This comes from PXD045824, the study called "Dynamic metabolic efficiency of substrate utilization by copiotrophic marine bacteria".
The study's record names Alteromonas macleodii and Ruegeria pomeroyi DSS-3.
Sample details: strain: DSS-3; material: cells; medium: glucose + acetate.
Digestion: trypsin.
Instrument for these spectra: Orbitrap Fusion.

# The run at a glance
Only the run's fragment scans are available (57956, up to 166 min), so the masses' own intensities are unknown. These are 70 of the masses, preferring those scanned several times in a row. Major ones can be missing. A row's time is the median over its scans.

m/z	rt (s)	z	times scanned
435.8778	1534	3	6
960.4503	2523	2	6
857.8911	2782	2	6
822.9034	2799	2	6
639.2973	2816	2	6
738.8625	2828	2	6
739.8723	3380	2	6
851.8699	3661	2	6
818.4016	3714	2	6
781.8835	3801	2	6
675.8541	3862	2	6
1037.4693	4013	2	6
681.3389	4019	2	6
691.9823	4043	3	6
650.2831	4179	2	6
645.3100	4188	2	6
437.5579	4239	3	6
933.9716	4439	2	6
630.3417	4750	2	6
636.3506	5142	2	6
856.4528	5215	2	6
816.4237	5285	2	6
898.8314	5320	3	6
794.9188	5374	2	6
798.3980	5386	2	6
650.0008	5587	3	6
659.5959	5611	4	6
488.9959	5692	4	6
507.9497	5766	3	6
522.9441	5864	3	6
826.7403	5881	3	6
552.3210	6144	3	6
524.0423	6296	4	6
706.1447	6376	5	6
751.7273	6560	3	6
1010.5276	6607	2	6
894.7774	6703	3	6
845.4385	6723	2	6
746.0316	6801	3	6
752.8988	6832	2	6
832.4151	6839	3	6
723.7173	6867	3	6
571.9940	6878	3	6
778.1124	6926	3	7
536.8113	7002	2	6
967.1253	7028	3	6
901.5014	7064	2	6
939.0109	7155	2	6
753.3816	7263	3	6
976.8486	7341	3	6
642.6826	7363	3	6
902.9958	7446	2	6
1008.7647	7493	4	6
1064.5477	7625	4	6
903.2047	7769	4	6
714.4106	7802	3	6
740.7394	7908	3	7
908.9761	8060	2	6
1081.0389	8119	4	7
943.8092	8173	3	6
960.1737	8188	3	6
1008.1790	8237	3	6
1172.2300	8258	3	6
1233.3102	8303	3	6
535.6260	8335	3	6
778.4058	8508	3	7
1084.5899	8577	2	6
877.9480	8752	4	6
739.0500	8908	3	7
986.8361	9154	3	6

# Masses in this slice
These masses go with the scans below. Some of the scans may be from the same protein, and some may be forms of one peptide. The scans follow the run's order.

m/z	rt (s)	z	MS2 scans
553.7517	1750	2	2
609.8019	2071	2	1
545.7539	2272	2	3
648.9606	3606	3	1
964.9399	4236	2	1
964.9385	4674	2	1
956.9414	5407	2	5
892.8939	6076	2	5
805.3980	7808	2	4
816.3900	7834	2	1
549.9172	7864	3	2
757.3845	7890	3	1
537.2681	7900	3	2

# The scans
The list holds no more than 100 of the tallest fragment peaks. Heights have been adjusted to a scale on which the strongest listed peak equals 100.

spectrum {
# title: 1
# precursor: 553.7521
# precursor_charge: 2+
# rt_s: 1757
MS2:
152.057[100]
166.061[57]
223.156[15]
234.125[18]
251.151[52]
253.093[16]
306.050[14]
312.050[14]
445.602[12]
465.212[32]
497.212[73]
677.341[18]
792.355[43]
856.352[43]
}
Fragment assignments:
856.35 → y8+
497.21 → y9++ +H
251.15 → b2+ +IH
792.36 → y8-CH4SO+
465.21 → y9-CH4SO++
223.16 → a2+
Top hit: IHDSAMASM(ox)K (speculative) / IHDSAM(ox)ASMK (speculative)
Positional isomers that this scan does not fully resolve.
From: Bacterial extracellular solute-binding protein, family 7 (SPO2573, Q5LQB9), if the peptide is right

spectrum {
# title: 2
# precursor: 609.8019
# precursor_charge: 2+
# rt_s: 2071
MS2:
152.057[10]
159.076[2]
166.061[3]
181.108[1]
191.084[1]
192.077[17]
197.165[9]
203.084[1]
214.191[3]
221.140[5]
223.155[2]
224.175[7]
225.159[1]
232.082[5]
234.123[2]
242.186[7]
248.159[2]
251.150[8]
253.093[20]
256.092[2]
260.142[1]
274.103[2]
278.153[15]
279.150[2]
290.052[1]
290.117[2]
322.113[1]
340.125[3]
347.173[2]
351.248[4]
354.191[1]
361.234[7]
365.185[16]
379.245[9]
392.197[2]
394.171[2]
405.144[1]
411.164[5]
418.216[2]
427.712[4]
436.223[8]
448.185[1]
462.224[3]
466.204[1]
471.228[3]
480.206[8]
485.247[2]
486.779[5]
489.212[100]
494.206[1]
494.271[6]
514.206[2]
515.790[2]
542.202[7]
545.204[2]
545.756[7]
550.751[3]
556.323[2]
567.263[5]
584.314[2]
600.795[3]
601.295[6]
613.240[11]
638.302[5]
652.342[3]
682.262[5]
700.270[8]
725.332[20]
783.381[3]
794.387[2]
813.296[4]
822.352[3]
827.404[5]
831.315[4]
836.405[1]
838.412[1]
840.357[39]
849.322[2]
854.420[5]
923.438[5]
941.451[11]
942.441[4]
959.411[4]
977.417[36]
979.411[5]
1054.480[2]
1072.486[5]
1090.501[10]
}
Fragment assignments:
278.15 → y2+ +MK
365.19 → y3+ +S
436.22 → y4+ +A
567.26 → y5+ +M
638.30 → y6+ +A
725.33 → y7+ +S
840.36 → y8+ +D
977.42 → y9+ +H
489.21 → y9++
1090.50 → y10+ +I
545.76 → y10++
242.19 → b2+ +KI
379.25 → b3+ +H
494.27 → b4+ +D
652.34 → b6+ +SA
783.38 → b7+ +M
392.20 → b7++
854.42 → b8+ +A
427.71 → b8++
941.45 → b9+ +S
471.23 → b9++
1072.49 → b10+ +M
260.14 → y2-H2O+
347.17 → y3-H2O+
418.22 → y4-H2O+
822.35 → y8-H2O+
959.41 → y9-H2O+
480.21 → y9-H2O++
224.18 → b2-H2O+
225.16 → b2-NH3+
361.23 → b3-H2O+
836.41 → b8-H2O+
923.44 → b9-H2O+
462.22 → b9-H2O++
1054.48 → b10-H2O+
214.19 → a2+
351.25 → a3+
600.80 → prec-H2O++
601.30 → prec-NH3++
159.08 → internal-SA
203.08 → internal-AM
223.16 → internal-IH-CO
251.15 → internal-IH
253.09 → internal-HD
256.09 → internal-DSA-H2O
274.10 → internal-DSA
290.12 → internal-SAM
322.11 → internal-HDS-H2O
340.13 → internal-HDS
405.14 → internal-DSAM
411.16 → internal-HDSA
Top hit: KIHDSAMASMK (firm)
From: Bacterial extracellular solute-binding protein, family 7 (SPO2573, Q5LQB9)

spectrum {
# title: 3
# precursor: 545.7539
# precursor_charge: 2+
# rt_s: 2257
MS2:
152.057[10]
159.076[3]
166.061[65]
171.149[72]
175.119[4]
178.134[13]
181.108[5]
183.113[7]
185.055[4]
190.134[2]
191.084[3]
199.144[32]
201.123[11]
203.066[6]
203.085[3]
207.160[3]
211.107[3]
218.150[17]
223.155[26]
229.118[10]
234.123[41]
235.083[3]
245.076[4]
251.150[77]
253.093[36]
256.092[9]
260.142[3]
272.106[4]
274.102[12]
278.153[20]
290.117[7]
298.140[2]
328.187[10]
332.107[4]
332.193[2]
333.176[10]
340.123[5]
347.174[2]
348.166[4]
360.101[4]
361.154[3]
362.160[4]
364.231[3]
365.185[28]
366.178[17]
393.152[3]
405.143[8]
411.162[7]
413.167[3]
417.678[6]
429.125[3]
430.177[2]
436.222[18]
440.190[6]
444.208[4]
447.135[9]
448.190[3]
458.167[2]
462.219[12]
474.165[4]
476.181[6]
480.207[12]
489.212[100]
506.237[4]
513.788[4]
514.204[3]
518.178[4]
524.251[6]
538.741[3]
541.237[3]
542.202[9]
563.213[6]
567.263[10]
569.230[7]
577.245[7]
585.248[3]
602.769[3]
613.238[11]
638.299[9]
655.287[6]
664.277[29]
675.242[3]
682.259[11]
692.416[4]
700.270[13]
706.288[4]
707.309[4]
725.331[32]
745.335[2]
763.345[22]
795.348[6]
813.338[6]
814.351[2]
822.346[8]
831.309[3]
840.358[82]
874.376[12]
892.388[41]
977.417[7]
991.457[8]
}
Compared with scan 2, this peptide measures about 128.10 Da lighter. The peaks in common include that scan's y3+, y4+, y5+, y6+, y7+, y8+, y9+ and y9++. Moved by the same mass: that scan's b3+ to 251.15 (b2+ here), b4+ to 366.18 (b3+ here), b6+ to 524.25 (b5+ here), b7+ to 655.29 (b6+ here).
Fragment assignments:
278.15 → y2+ +MK
365.19 → y3+ +S
436.22 → y4+ +A
567.26 → y5+ +M
638.30 → y6+ +A
725.33 → y7+ +S
840.36 → y8+ +D
977.42 → y9+ +H
489.21 → y9++
251.15 → b2+ +IH
366.18 → b3+ +D
524.25 → b5+ +SA
655.29 → b6+ +M
260.14 → y2-H2O+
347.17 → y3-H2O+
822.35 → y8-H2O+
480.21 → y9-H2O++
348.17 → b3-H2O+
506.24 → b5-H2O+
795.35 → b8-H2O+
223.16 → a2+
256.09 → internal-DSA-H2O
272.11 → internal-SAM-H2O
274.10 → internal-DSA
290.12 → internal-SAM
340.12 → internal-HDS
361.15 → internal-SAMA
405.14 → internal-DSAM
411.16 → internal-HDSA
Top hit: IHDSAMASMK (firm)
From: Bacterial extracellular solute-binding protein, family 7 (SPO2573, Q5LQB9)
Likely interfering peptide: VVEVSDEDAK, charge 2, m/z 545.77; its peaks: b2+ 199.14, y2+ 218.15, b3+ 328.19, y3+ 333.18, y4+ 462.22, y5+ 577.25, y6+ 664.28, y7+ 763.35, y8+ 892.39, y9+ 991.46

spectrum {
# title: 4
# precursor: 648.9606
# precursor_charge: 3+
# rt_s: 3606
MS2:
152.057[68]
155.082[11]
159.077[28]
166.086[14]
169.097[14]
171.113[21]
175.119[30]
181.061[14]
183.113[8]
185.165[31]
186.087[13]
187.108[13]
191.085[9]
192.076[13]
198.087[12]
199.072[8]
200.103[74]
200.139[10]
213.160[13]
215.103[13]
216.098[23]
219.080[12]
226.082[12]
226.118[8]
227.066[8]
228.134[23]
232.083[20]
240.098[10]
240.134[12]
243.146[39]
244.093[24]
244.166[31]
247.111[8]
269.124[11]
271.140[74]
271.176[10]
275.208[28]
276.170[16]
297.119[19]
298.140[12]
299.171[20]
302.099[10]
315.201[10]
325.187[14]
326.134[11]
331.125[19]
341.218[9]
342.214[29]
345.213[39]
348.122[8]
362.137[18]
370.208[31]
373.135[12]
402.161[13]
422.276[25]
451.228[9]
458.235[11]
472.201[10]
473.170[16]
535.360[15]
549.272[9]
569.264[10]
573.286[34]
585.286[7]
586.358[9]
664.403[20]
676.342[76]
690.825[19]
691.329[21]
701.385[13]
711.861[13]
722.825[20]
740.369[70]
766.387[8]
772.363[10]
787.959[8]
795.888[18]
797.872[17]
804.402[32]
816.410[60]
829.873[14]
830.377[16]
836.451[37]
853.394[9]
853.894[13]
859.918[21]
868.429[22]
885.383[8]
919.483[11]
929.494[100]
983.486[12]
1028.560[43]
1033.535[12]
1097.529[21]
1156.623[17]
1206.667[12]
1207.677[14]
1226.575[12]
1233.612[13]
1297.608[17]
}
Fragment assignments:
275.21 → y2+ +KK
422.28 → y3+ +F
535.36 → y4+ +L
664.40 → y5+ +E
836.45 → y7+ +GD
983.49 → y8+ +M(ox)
1097.53 → y9+ +N
549.27 → y9++
1226.58 → y10+ +E
1297.61 → y11+ +A
722.83 → y12++ +M(ox)
772.36 → y13++ +V
829.87 → y14++ +D
159.08 → b2+ +AS
402.16 → b4+ +QD
919.48 → y8-CH4SO+
1033.54 → y9-CH4SO+
1233.61 → y11-CH4SO+
690.83 → y12-CH4SO++
797.87 → y14-CH4SO++
885.38 → y15-NH3++
269.12 → b3-H2O+
691.33 → y12-CH4SO++ iso1
830.38 → y14++ iso1
Top hit: ASQDVM(ox)AENM(ox)GDELFKK (good)
From: Bacterial extracellular solute-binding protein, family 7 (SPO2573, Q5LQB9)

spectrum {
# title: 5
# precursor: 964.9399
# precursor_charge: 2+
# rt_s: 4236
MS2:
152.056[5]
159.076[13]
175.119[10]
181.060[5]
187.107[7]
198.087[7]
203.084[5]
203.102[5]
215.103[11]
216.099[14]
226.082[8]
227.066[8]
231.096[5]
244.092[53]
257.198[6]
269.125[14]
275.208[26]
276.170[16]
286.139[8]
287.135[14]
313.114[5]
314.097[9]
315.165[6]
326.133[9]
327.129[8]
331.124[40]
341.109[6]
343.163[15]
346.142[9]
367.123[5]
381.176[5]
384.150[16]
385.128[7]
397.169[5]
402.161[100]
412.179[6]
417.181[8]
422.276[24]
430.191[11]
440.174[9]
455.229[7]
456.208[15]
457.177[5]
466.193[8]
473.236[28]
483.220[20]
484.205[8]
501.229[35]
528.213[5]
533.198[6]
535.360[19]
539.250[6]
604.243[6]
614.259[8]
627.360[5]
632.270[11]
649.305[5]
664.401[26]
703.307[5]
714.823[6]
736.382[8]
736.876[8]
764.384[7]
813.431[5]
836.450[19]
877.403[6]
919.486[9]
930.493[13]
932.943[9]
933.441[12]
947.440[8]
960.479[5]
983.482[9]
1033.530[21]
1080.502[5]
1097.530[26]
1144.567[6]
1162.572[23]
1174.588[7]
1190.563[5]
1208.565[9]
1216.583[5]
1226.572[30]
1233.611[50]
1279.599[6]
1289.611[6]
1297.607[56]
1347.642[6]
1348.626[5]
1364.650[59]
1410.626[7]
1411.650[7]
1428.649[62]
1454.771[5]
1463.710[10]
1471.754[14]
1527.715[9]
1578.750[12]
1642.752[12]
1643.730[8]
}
Relative to scan 4, the neutral mass is about 15.99 Da lighter. Shared peaks include that scan's y3+, y4+, y5+, y7+, y8+, y9+, y10+ and y11+. Shifted by that mass, divided by the ion's charge: scan 4's y12++ to 714.82.
Fragment assignments:
275.21 → y2+ +KK
422.28 → y3+ +F
535.36 → y4+ +L
664.40 → y5+ +E
836.45 → y7+ +GD
983.48 → y8+ +M(ox)
1097.53 → y9+ +N
1226.57 → y10+ +E
1297.61 → y11+ +A
649.31 → y11++
1428.65 → y12+ +M
714.82 → y12++
1527.72 → y13+ +V
1642.75 → y14+ +D
159.08 → b2+ +AS
287.14 → b3+ +Q
402.16 → b4+ +D
501.23 → b5+ +V
632.27 → b6+ +M
703.31 → b7+ +A
257.20 → y2-H2O+
919.49 → y8-CH4SO+
1033.53 → y9-CH4SO+
1080.50 → y9-NH3+
1162.57 → y10-CH4SO+
1208.57 → y10-H2O+
1233.61 → y11-CH4SO+
1279.60 → y11-H2O+
1364.65 → y12-CH4SO+
1410.63 → y12-H2O+
1463.71 → y13-CH4SO+
1578.75 → y14-CH4SO+
269.13 → b3-H2O+
384.15 → b4-H2O+
483.22 → b5-H2O+
484.21 → b5-NH3+
614.26 → b6-H2O+
473.24 → a5+
932.94 → prec-CH4SO++
187.11 → internal-DV-CO
198.09 → internal-SQ-H2O
203.08 → internal-MA
215.10 → internal-DV
216.10 → internal-SQ
244.09 → internal-QD
276.17 → internal-FK
313.11 → internal-SQD-H2O
331.12 → internal-SQD
343.16 → internal-QDV
346.14 → internal-DVM
417.18 → internal-DVMA
430.19 → internal-SQDV
933.44 → prec-CH4SO++ iso1
Top hit: ASQDVMAENM(ox)GDELFKK (firm)
From: Bacterial extracellular solute-binding protein, family 7 (SPO2573, Q5LQB9)

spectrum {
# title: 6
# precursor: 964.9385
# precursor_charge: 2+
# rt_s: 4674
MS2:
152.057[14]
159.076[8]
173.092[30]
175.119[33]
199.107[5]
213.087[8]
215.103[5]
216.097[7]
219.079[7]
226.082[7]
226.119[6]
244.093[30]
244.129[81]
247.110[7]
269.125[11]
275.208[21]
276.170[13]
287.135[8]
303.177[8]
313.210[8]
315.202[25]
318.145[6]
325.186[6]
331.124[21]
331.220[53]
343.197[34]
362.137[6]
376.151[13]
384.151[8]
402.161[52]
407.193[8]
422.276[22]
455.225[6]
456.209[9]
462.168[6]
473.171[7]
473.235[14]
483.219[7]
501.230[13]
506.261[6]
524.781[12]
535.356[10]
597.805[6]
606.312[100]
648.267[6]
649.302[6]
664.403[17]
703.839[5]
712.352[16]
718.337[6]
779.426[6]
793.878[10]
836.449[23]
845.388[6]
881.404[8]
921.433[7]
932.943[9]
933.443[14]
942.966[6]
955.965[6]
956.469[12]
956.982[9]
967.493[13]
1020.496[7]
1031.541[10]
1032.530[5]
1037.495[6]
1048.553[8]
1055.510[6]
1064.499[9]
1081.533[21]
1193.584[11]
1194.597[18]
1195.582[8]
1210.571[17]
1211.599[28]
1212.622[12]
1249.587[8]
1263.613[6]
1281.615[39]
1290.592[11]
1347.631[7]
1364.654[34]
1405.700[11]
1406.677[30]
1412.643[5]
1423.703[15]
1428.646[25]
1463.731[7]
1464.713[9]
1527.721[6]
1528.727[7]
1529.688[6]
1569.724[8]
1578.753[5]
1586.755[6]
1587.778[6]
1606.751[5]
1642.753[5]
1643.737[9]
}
Same precursor as scan 5, but 7 min later. A modification may sit on another residue here, which would move the fragments between the two sites. Recurring here: that scan's y2+, y3+, y4+, y5+, y7+, y12+, y13+ and y14+.
Fragment assignments:
275.21 → y2+ +KK
422.28 → y3+ +F
535.36 → y4+ +L
664.40 → y5+ +E
779.43 → y6+ +D
836.45 → y7+ +G
967.49 → y8+ +M
1081.53 → y9+ +N
1210.57 → y10+ +E
1281.62 → y11+ +A
1428.65 → y12+ +M(ox)
1527.72 → y13+ +V
1642.75 → y14+ +D
159.08 → b2+ +AS
287.14 → b3+ +Q
402.16 → b4+ +D
501.23 → b5+ +V
648.27 → b6+ +M(ox)
1064.50 → y9-NH3+
1263.61 → y11-H2O+
1364.65 → y12-CH4SO+
1578.75 → y14-CH4SO+
269.13 → b3-H2O+
384.15 → b4-H2O+
483.22 → b5-H2O+
473.24 → a5+
932.94 → prec-CH4SO++
318.15 → internal-VM(ox)A
331.12 → internal-SQD
362.14 → internal-DVM(ox)
462.17 → internal-M(ox)AEN
933.44 → prec-CH4SO++ iso1
1528.73 → y13+ iso1
Top hit: ASQDVM(ox)AENMGDELFKK (firm)
From: Bacterial extracellular solute-binding protein, family 7 (SPO2573, Q5LQB9)

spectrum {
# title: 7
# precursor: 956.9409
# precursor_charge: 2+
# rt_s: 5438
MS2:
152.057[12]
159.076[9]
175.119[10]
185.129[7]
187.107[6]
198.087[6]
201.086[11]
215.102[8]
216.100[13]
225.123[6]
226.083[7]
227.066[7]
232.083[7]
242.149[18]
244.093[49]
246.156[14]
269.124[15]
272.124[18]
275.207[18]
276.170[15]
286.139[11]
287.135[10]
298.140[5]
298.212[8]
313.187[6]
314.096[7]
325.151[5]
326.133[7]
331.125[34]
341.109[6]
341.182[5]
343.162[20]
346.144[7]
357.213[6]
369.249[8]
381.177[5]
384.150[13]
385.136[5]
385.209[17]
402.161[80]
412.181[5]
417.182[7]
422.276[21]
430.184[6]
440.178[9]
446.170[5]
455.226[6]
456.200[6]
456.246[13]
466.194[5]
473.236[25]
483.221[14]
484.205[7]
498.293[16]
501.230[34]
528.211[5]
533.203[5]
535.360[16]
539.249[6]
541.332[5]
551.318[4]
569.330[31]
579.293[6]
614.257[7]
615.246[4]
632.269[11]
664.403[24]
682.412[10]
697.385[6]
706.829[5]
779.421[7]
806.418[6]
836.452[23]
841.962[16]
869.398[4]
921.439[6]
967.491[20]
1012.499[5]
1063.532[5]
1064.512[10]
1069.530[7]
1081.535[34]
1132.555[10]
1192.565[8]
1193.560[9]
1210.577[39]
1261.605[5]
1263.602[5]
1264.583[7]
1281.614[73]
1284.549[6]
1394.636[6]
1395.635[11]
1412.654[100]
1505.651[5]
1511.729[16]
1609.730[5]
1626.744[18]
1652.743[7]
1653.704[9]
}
Compared with scan 6, this peptide measures about 16.00 Da lighter. The peaks in common include scan 6's y3+, y4+, y5+, y7+, y8+, y9+, y10+ and y11+. Shifted by that mass: scan 6's b6+ to 632.27, y12+ to 1412.65, y13+ to 1511.73, y14+ to 1626.74.
Fragment assignments:
275.21 → y2+ +KK
422.28 → y3+ +F
535.36 → y4+ +L
664.40 → y5+ +E
836.45 → y7+ +GD
967.49 → y8+ +M
1081.54 → y9+ +N
1210.58 → y10+ +E
1281.61 → y11+ +A
1412.65 → y12+ +M
706.83 → y12++
1511.73 → y13+ +V
1626.74 → y14+ +D
159.08 → b2+ +AS
287.14 → b3+ +Q
402.16 → b4+ +D
501.23 → b5+ +V
632.27 → b6+ +M
1063.53 → y9-H2O+
1064.51 → y9-NH3+
1192.57 → y10-H2O+
1193.56 → y10-NH3+
1263.60 → y11-H2O+
1264.58 → y11-NH3+
1394.64 → y12-H2O+
1395.64 → y12-NH3+
1609.73 → y14-NH3+
869.40 → y15-NH3++
269.12 → b3-H2O+
384.15 → b4-H2O+
385.14 → b4-NH3+
483.22 → b5-H2O+
484.21 → b5-NH3+
614.26 → b6-H2O+
615.25 → b6-NH3+
473.24 → a5+
187.11 → internal-DV-CO
198.09 → internal-SQ-H2O
201.09 → internal-AE
215.10 → internal-DV
216.10 → internal-SQ
244.09 → internal-QD
276.17 → internal-FK
331.13 → internal-SQD
343.16 → internal-QDV
346.14 → internal-DVM
417.18 → internal-DVMA
446.17 → internal-MAEN
Top hit: ASQDVMAENMGDELFKK (firm)
From: Bacterial extracellular solute-binding protein, family 7 (SPO2573, Q5LQB9)

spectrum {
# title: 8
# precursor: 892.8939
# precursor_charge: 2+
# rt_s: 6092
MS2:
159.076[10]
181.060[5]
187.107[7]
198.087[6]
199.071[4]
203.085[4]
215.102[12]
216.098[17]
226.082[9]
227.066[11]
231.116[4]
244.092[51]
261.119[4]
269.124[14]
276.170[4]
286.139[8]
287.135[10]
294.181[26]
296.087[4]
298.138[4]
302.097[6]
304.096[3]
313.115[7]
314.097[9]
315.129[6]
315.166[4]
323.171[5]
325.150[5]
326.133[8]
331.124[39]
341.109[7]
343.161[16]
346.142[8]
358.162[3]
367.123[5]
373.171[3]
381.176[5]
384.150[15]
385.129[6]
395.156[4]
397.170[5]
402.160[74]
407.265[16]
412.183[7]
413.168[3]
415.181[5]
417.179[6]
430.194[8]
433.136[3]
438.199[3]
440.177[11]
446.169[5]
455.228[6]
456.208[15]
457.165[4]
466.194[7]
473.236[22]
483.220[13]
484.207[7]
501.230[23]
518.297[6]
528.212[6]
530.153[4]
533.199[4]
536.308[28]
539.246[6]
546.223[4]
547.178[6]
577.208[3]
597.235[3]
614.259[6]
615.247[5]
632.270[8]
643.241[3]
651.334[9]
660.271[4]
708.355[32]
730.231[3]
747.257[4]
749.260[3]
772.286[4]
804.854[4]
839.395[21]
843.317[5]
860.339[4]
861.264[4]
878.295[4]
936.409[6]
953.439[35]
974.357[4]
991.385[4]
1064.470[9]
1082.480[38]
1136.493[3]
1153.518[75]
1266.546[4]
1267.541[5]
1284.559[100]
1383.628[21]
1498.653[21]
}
Relative to scan 7, this peptide measures about 128.09 Da lighter. The peaks in common include scan 7's b2+, b3+, b4+, b5+ and b6+. Shifted by that mass: scan 7's y3+ to 294.18 (y2+ here), y4+ to 407.27 (y3+ here), y5+ to 536.31 (y4+ here), y7+ to 708.36 (y6+ here), y8+ to 839.40 (y7+ here).
Fragment assignments:
294.18 → y2+ +FK
407.27 → y3+ +L
536.31 → y4+ +E
651.33 → y5+ +D
708.36 → y6+ +G
839.40 → y7+ +M
953.44 → y8+ +N
1082.48 → y9+ +E
1153.52 → y10+ +A
1284.56 → y11+ +M
1383.63 → y12+ +V
1498.65 → y13+ +D
159.08 → b2+ +AS
287.14 → b3+ +Q
402.16 → b4+ +D
501.23 → b5+ +V
632.27 → b6+ +M
276.17 → y2-H2O+
518.30 → y4-H2O+
936.41 → y8-NH3+
1064.47 → y9-H2O+
1136.49 → y10-NH3+
1266.55 → y11-H2O+
1267.54 → y11-NH3+
804.85 → y14-H2O++
269.12 → b3-H2O+
384.15 → b4-H2O+
483.22 → b5-H2O+
484.21 → b5-NH3+
614.26 → b6-H2O+
615.25 → b6-NH3+
473.24 → a5+
187.11 → internal-DV-CO
198.09 → internal-SQ-H2O
203.09 → internal-MA
215.10 → internal-DV
216.10 → internal-SQ
231.12 → internal-VM
244.09 → internal-QD
302.10 → internal-GDE
304.10 → internal-MGD
313.12 → internal-SQD-H2O
315.13 → internal-AEN
331.12 → internal-SQD
343.16 → internal-QDV
346.14 → internal-DVM
358.16 → internal-DEL
415.18 → internal-GDEL
417.18 → internal-DVMA
430.19 → internal-SQDV
433.14 → internal-MGDE
446.17 → internal-MAEN
Top hit: ASQDVMAENMGDELFK (firm)
From: Bacterial extracellular solute-binding protein, family 7 (SPO2573, Q5LQB9)

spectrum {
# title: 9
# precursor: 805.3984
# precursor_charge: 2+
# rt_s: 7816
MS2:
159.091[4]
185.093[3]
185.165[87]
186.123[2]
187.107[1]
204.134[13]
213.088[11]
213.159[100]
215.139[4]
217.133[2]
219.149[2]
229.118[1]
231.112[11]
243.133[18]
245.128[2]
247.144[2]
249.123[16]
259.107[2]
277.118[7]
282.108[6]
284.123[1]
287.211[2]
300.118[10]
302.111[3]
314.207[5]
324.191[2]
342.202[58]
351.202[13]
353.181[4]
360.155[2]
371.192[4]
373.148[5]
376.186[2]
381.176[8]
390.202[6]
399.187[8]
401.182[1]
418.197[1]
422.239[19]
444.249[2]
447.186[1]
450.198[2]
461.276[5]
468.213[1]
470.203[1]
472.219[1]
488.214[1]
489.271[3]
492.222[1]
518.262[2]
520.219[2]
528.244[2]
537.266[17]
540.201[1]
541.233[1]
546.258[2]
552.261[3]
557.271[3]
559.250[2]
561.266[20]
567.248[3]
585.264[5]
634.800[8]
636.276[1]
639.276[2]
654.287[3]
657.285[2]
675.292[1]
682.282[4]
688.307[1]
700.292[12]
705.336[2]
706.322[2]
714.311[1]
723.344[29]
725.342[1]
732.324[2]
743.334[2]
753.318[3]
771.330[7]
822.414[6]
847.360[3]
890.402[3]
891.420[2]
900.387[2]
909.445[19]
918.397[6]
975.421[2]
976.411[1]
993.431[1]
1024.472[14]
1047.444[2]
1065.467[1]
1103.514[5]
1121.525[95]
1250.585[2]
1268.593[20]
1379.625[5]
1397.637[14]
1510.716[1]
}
Fragment assignments:
204.13 → y2+ +GK
351.20 → y3+ +F
422.24 → y4+ +A
537.27 → y5+ +D
723.34 → y6+ +W
822.41 → y7+ +V
909.45 → y8+ +S
1024.47 → y9+ +D
1121.53 → y10+ +P
561.27 → y10++
1268.59 → y11+ +F
634.80 → y11++
1397.64 → y12+ +E
1510.72 → y13+ +L
213.16 → b2+ +VL
342.20 → b3+ +E
489.27 → b4+ +F
186.12 → y2-H2O+
187.11 → y2-NH3+
705.34 → y6-H2O+
706.32 → y6-NH3+
1103.51 → y10-H2O+
552.26 → y10-H2O++
1250.59 → y11-H2O+
1379.63 → y12-H2O+
324.19 → b3-H2O+
185.17 → a2+
314.21 → a3+
461.28 → a4+
185.09 → internal-PD-CO
213.09 → internal-PD
215.14 → internal-LE-CO
217.13 → internal-FP-CO
243.13 → internal-LE
245.13 → internal-FP
249.12 → internal-EF-CO
259.11 → internal-EF-H2O
277.12 → internal-EF
282.11 → internal-PDS-H2O
300.12 → internal-PDS
302.11 → internal-WD
360.16 → internal-FPD
373.15 → internal-WDA
390.20 → internal-LEF
399.19 → internal-PDSV
401.18 → internal-VWD
447.19 → internal-FPDS
472.22 → internal-VWDA
488.21 → internal-DSVW
520.22 → internal-WDAF
585.26 → internal-PDSVW
700.29 → internal-PDSVWD
159.09 → immonium W
Top hit: VLEFPDSVWDAFGK (firm)
From: Bacterial extracellular solute-binding protein, family 7 (SPO2573, Q5LQB9)

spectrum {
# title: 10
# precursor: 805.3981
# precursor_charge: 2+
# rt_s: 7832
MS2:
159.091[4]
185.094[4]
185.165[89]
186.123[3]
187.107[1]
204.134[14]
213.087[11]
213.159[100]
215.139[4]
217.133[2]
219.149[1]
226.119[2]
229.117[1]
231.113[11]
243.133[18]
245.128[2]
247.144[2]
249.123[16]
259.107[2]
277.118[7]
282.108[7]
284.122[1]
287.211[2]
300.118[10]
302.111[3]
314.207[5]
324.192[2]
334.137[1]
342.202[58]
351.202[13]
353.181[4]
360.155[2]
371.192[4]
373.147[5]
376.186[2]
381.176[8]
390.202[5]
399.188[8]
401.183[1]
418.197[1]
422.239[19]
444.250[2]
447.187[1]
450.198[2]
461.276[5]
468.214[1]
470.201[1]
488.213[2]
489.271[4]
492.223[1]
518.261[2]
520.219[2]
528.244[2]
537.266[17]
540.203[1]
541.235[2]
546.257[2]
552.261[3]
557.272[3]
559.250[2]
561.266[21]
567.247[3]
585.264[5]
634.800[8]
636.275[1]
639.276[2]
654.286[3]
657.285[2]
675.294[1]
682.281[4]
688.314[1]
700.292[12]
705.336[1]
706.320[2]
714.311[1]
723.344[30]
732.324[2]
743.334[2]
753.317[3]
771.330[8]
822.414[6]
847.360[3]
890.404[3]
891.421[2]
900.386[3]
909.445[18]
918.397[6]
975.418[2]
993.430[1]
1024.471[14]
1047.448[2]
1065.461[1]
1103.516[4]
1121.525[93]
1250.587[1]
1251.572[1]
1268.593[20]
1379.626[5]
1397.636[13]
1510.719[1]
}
The same precursor as scan 9 and at about the same time. The peaks in common include scan 9's y8+, y9+, y10+, y10++, y11+, y11++, y12+ and y13+.
Fragment assignments:
204.13 → y2+ +GK
351.20 → y3+ +F
422.24 → y4+ +A
537.27 → y5+ +D
723.34 → y6+ +W
822.41 → y7+ +V
909.45 → y8+ +S
1024.47 → y9+ +D
1121.53 → y10+ +P
561.27 → y10++
1268.59 → y11+ +F
634.80 → y11++
1397.64 → y12+ +E
1510.72 → y13+ +L
213.16 → b2+ +VL
342.20 → b3+ +E
489.27 → b4+ +F
186.12 → y2-H2O+
187.11 → y2-NH3+
705.34 → y6-H2O+
706.32 → y6-NH3+
1103.52 → y10-H2O+
552.26 → y10-H2O++
1250.59 → y11-H2O+
1251.57 → y11-NH3+
1379.63 → y12-H2O+
324.19 → b3-H2O+
185.17 → a2+
314.21 → a3+
461.28 → a4+
185.09 → internal-PD-CO
213.09 → internal-PD
215.14 → internal-LE-CO
217.13 → internal-FP-CO
243.13 → internal-LE
245.13 → internal-FP
249.12 → internal-EF-CO
259.11 → internal-EF-H2O
277.12 → internal-EF
282.11 → internal-PDS-H2O
300.12 → internal-PDS
302.11 → internal-WD
334.14 → internal-DAF
360.16 → internal-FPD
373.15 → internal-WDA
390.20 → internal-LEF
399.19 → internal-PDSV
401.18 → internal-VWD
447.19 → internal-FPDS
488.21 → internal-DSVW
520.22 → internal-WDAF
585.26 → internal-PDSVW
700.29 → internal-PDSVWD
159.09 → immonium W
Top hit: VLEFPDSVWDAFGK (firm)
From: Bacterial extracellular solute-binding protein, family 7 (SPO2573, Q5LQB9)

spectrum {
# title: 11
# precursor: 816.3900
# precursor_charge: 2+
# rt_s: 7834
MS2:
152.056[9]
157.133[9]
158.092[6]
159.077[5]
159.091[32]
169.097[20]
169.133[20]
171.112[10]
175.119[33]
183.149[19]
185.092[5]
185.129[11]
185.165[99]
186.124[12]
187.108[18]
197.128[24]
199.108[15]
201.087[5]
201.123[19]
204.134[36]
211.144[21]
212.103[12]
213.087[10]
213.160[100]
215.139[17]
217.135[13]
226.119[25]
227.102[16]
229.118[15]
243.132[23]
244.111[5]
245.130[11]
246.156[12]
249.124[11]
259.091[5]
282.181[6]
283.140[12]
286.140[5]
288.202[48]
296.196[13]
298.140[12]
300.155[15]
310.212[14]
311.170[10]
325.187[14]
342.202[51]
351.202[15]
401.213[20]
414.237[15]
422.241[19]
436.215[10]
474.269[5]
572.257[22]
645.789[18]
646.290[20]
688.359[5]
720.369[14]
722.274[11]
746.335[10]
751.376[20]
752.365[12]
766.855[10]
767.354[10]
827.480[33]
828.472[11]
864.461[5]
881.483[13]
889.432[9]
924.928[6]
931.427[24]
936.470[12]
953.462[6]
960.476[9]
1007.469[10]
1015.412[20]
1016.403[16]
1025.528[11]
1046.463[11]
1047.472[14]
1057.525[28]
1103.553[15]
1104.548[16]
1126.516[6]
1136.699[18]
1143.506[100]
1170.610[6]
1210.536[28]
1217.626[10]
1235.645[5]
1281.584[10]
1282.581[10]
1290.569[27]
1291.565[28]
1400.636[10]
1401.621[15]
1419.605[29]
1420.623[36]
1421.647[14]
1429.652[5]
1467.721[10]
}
Relative to scan 9, the neutral mass is about 21.98 Da heavier. The peaks in common include scan 9's b2+, b3+, y2+, y3+ and y4+. Moved by the same mass, divided by the ion's charge: that scan's y8+ to 931.43, y9+ to 1046.46, y10+ to 1143.51, y10++ to 572.26, y11+ to 1290.57.
Fragment assignments:
204.13 → y2+ +GK
351.20 → y3+ +F
422.24 → y4+ +A
931.43 → y8+
1046.46 → y9+ +D
1143.51 → y10+ +P
572.26 → y10++
1290.57 → y11+ +F
645.79 → y11++
766.86 → y13++ +LE
213.16 → b2+ +VL
342.20 → b3+ +E
1210.54 → b10+
1281.58 → b11+ +A
186.12 → y2-H2O+
187.11 → y2-NH3+
185.17 → a2+
722.27 → internal-PDSVWD(na)
159.09 → immonium W
646.29 → y11++ iso1
767.35 → y13++ iso1
1047.47 → y9+ iso1
1282.58 → b11+ iso1
1291.57 → y11+ iso1
Top hit: VLEFPDSVWDAFGK plus a sodium ion in place of a proton (+21.982 Da), site not determined (good)
From: Bacterial extracellular solute-binding protein, family 7 (SPO2573, Q5LQB9)

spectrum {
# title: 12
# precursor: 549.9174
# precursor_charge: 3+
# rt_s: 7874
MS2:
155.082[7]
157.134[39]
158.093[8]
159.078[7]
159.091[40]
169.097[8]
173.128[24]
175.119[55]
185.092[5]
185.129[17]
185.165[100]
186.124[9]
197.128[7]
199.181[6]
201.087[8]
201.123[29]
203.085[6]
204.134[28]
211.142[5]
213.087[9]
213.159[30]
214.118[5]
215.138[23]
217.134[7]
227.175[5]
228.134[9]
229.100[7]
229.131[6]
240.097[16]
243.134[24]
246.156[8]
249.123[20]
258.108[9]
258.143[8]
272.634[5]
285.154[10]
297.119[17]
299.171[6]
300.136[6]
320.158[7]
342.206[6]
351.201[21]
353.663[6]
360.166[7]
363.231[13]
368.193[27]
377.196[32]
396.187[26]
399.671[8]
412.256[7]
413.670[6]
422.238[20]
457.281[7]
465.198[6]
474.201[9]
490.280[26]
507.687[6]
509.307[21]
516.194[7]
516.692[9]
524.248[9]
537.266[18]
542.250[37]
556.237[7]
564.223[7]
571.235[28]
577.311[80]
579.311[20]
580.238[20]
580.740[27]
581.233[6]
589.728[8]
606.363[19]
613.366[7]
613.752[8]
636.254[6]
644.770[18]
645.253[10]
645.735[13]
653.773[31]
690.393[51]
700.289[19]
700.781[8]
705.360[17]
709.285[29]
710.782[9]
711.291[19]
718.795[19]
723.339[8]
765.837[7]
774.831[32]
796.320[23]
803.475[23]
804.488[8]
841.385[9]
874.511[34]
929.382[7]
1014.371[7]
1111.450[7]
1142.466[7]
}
Against scan 9, the neutral mass is about 37.95 Da heavier. Recurring here: scan 9's b2+, y2+, y3+, y4+, y5+ and y6+. Moved by the same mass, divided by the ion's charge: scan 9's y10++ to 580.24, y11++ to 653.77.
Fragment assignments:
204.13 → y2+ +GK
351.20 → y3+ +F
422.24 → y4+ +A
537.27 → y5+ +D
723.34 → y6+ +W
580.24 → y10++
653.77 → y11++ +F
774.83 → y13++ +LE
213.16 → b2+ +VL
186.12 → y2-H2O+
353.66 → y6-NH3++
571.24 → y10-H2O++
644.77 → y11-H2O++
645.25 → y11-NH3++
709.29 → y12-H2O++
765.84 → y13-H2O++
185.17 → a2+
159.09 → immonium W
580.74 → y10++ iso1
Top hit: VLEFPDSVWDAFGK, carrying a calcium ion in place of two protons (+37.947 Da) at an undetermined site (good)
From: Bacterial extracellular solute-binding protein, family 7 (SPO2573, Q5LQB9)

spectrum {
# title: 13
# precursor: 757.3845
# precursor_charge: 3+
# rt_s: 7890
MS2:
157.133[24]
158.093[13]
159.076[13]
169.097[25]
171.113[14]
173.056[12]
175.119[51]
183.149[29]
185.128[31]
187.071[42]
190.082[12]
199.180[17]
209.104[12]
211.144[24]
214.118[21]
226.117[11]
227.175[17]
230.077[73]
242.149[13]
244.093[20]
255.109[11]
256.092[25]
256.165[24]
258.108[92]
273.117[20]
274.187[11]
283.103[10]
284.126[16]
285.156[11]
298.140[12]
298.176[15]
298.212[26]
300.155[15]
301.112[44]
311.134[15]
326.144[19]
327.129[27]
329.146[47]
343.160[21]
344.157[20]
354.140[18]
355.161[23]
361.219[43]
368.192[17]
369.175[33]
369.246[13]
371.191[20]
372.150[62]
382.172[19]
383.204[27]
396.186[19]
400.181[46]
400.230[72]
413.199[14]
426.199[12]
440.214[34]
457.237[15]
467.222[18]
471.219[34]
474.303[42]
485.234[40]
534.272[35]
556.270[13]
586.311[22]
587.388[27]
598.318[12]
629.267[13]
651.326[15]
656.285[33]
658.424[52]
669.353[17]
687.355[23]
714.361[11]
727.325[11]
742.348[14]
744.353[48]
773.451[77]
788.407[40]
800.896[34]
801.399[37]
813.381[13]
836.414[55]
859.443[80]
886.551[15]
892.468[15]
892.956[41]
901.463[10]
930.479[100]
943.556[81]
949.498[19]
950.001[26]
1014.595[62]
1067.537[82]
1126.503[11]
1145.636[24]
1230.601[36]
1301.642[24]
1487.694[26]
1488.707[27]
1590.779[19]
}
Fragment assignments:
175.12 → y1+ +R
400.23 → y3+ +PQ
586.31 → y4+ +W
687.36 → y5+ +T
788.41 → y6+ +T
859.44 → y7+ +A
930.48 → y8+ +A
1067.54 → y9+ +H
534.27 → y9++
1230.60 → y10+ +Y
1301.64 → y11+ +A
651.33 → y11++
1487.69 → y13+ +GE
744.35 → y13++
800.90 → y14++ +L
836.41 → y15++ +A
892.96 → y16++ +L
949.50 → y17++ +L
230.08 → b3+ +GGD
301.11 → b4+ +A
372.15 → b5+ +A
485.23 → b6+ +L
598.32 → b7+ +L
669.35 → b8+ +A
158.09 → y1-NH3+
383.20 → y3-NH3+
283.10 → b4-H2O+
354.14 → b5-H2O+
467.22 → b6-H2O+
273.12 → a4+
344.16 → a5+
457.24 → a6+
157.13 → internal-AL-CO
171.11 → internal-LG
173.06 → internal-GD
185.13 → internal-AL
199.18 → internal-LL-CO
209.10 → internal-HA
226.12 → internal-PQ
227.18 → internal-LL
242.15 → internal-ALG
244.09 → internal-GDA
256.17 → internal-AAL
298.21 → internal-ALL
300.16 → internal-LGE
369.25 → internal-AALL
371.19 → internal-DAAL
801.40 → y14++ iso1
950.00 → y17++ iso1
1488.71 → y13+ iso1
Top hit: GGDAALLALGEAYHAATTWPQR isolated at M+1 (good)
From: Amidase family protein (SPO2583, Q5LQB0)
Likely interfering peptide: ADAAAAPISDNEMAGLDALLSVR, charge 3, m/z 757.71; its peaks: b2+ 187.07, b3+ 258.11, y2+ 274.19, b4+ 329.15, y3+ 361.22, b5+ 400.18, b6+ 471.22, y4+ 474.30, y5+ 587.39, y6+ 658.42, y7+ 773.45, y9+ 943.56, y10+ 1014.60, b12+ 1126.50, y11+ 1145.64, y15+ 1590.78

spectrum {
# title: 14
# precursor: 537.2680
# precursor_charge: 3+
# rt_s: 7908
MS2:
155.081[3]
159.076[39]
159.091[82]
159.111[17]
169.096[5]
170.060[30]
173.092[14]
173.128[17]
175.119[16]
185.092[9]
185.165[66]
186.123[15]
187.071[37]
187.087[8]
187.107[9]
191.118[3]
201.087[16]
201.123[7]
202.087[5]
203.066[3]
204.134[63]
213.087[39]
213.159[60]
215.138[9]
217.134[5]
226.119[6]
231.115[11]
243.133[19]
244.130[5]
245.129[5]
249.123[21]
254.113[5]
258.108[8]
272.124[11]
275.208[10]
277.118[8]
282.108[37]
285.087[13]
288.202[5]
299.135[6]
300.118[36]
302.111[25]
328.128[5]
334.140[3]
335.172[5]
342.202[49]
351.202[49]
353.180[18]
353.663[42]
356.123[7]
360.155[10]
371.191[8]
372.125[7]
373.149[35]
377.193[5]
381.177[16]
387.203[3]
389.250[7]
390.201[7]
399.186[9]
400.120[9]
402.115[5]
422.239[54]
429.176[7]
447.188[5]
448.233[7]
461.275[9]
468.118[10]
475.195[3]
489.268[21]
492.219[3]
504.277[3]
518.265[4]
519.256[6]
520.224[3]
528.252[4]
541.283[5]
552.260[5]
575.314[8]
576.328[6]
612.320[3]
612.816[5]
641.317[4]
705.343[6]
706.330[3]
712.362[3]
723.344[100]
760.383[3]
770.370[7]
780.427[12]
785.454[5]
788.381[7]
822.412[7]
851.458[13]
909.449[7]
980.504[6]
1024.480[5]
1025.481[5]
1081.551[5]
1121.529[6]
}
The same neutral mass as scan 9, in a different charge state, but 2 min later. Shared peaks include that scan's y2+, y3+, y4+, y6+, y7+, y8+, y9+ and y10+.
Fragment assignments:
204.13 → y2+ +GK
351.20 → y3+ +F
422.24 → y4+ +A
723.34 → y6+ +WD
822.41 → y7+ +V
909.45 → y8+ +S
1024.48 → y9+ +D
1121.53 → y10+ +P
213.16 → b2+ +VL
342.20 → b3+ +E
489.27 → b4+ +F
788.38 → b7+ +PDS
186.12 → y2-H2O+
187.11 → y2-NH3+
519.26 → y5-H2O+
353.66 → y6-NH3++
552.26 → y10-H2O++
770.37 → b7-H2O+
185.17 → a2+
461.28 → a4+
760.38 → a7+
159.08 → internal-DA-CO
185.09 → internal-PD-CO
187.07 → internal-DA
203.07 → internal-DS
213.09 → internal-PD
215.14 → internal-LE-CO
217.13 → internal-FP-CO
243.13 → internal-LE
245.13 → internal-FP
249.12 → internal-EF-CO
277.12 → internal-EF
282.11 → internal-PDS-H2O
300.12 → internal-PDS
302.11 → internal-WD
334.14 → internal-DAF
360.16 → internal-FPD
373.15 → internal-WDA
390.20 → internal-LEF
399.19 → internal-PDSV
447.19 → internal-FPDS
159.09 → immonium W
1025.48 → y9+ iso1
Top hit: VLEFPDSVWDAFGK (firm)
From: Bacterial extracellular solute-binding protein, family 7 (SPO2573, Q5LQB9)

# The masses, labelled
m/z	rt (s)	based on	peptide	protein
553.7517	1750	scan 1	IHDSAMASM(ox)K (only a guess)	Bacterial extracellular solute-binding protein, family 7 (Q5LQB9), if the peptide is right
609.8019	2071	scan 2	KIHDSAMASMK	Bacterial extracellular solute-binding protein, family 7 (Q5LQB9)
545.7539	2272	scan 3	IHDSAMASMK	Bacterial extracellular solute-binding protein, family 7 (Q5LQB9)
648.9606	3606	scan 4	ASQDVM(ox)AENM(ox)GDELFKK	Bacterial extracellular solute-binding protein, family 7 (Q5LQB9)
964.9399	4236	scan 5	ASQDVMAENM(ox)GDELFKK	Bacterial extracellular solute-binding protein, family 7 (Q5LQB9)
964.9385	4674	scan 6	ASQDVM(ox)AENMGDELFKK	Bacterial extracellular solute-binding protein, family 7 (Q5LQB9)
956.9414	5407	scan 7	ASQDVMAENMGDELFKK	Bacterial extracellular solute-binding protein, family 7 (Q5LQB9)
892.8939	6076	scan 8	ASQDVMAENMGDELFK	Bacterial extracellular solute-binding protein, family 7 (Q5LQB9)
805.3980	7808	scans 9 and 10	VLEFPDSVWDAFGK	Bacterial extracellular solute-binding protein, family 7 (Q5LQB9)
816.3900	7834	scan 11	VLEFPDSVWDAFGK with a sodium ion in place of a proton (+21.982 Da); the site is not settled	Bacterial extracellular solute-binding protein, family 7 (Q5LQB9)
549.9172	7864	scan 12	VLEFPDSVWDAFGK plus a calcium ion in place of two protons (+37.947 Da), site not determined	Bacterial extracellular solute-binding protein, family 7 (Q5LQB9)
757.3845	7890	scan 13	GGDAALLALGEAYHAATTWPQR isolated at M+1	Amidase family protein (Q5LQB0)
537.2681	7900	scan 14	VLEFPDSVWDAFGK	Bacterial extracellular solute-binding protein, family 7 (Q5LQB9)

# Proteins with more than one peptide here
- Scans 2, 3, 4, 5, 6, 7, 8, 9, 10, 11, 12 and 14: 5 peptides of Bacterial extracellular solute-binding protein, family 7 (SPO2573, Q5LQB9). These scans cover residues 299-339 of its 361 residues. Scan 1 may belong here too.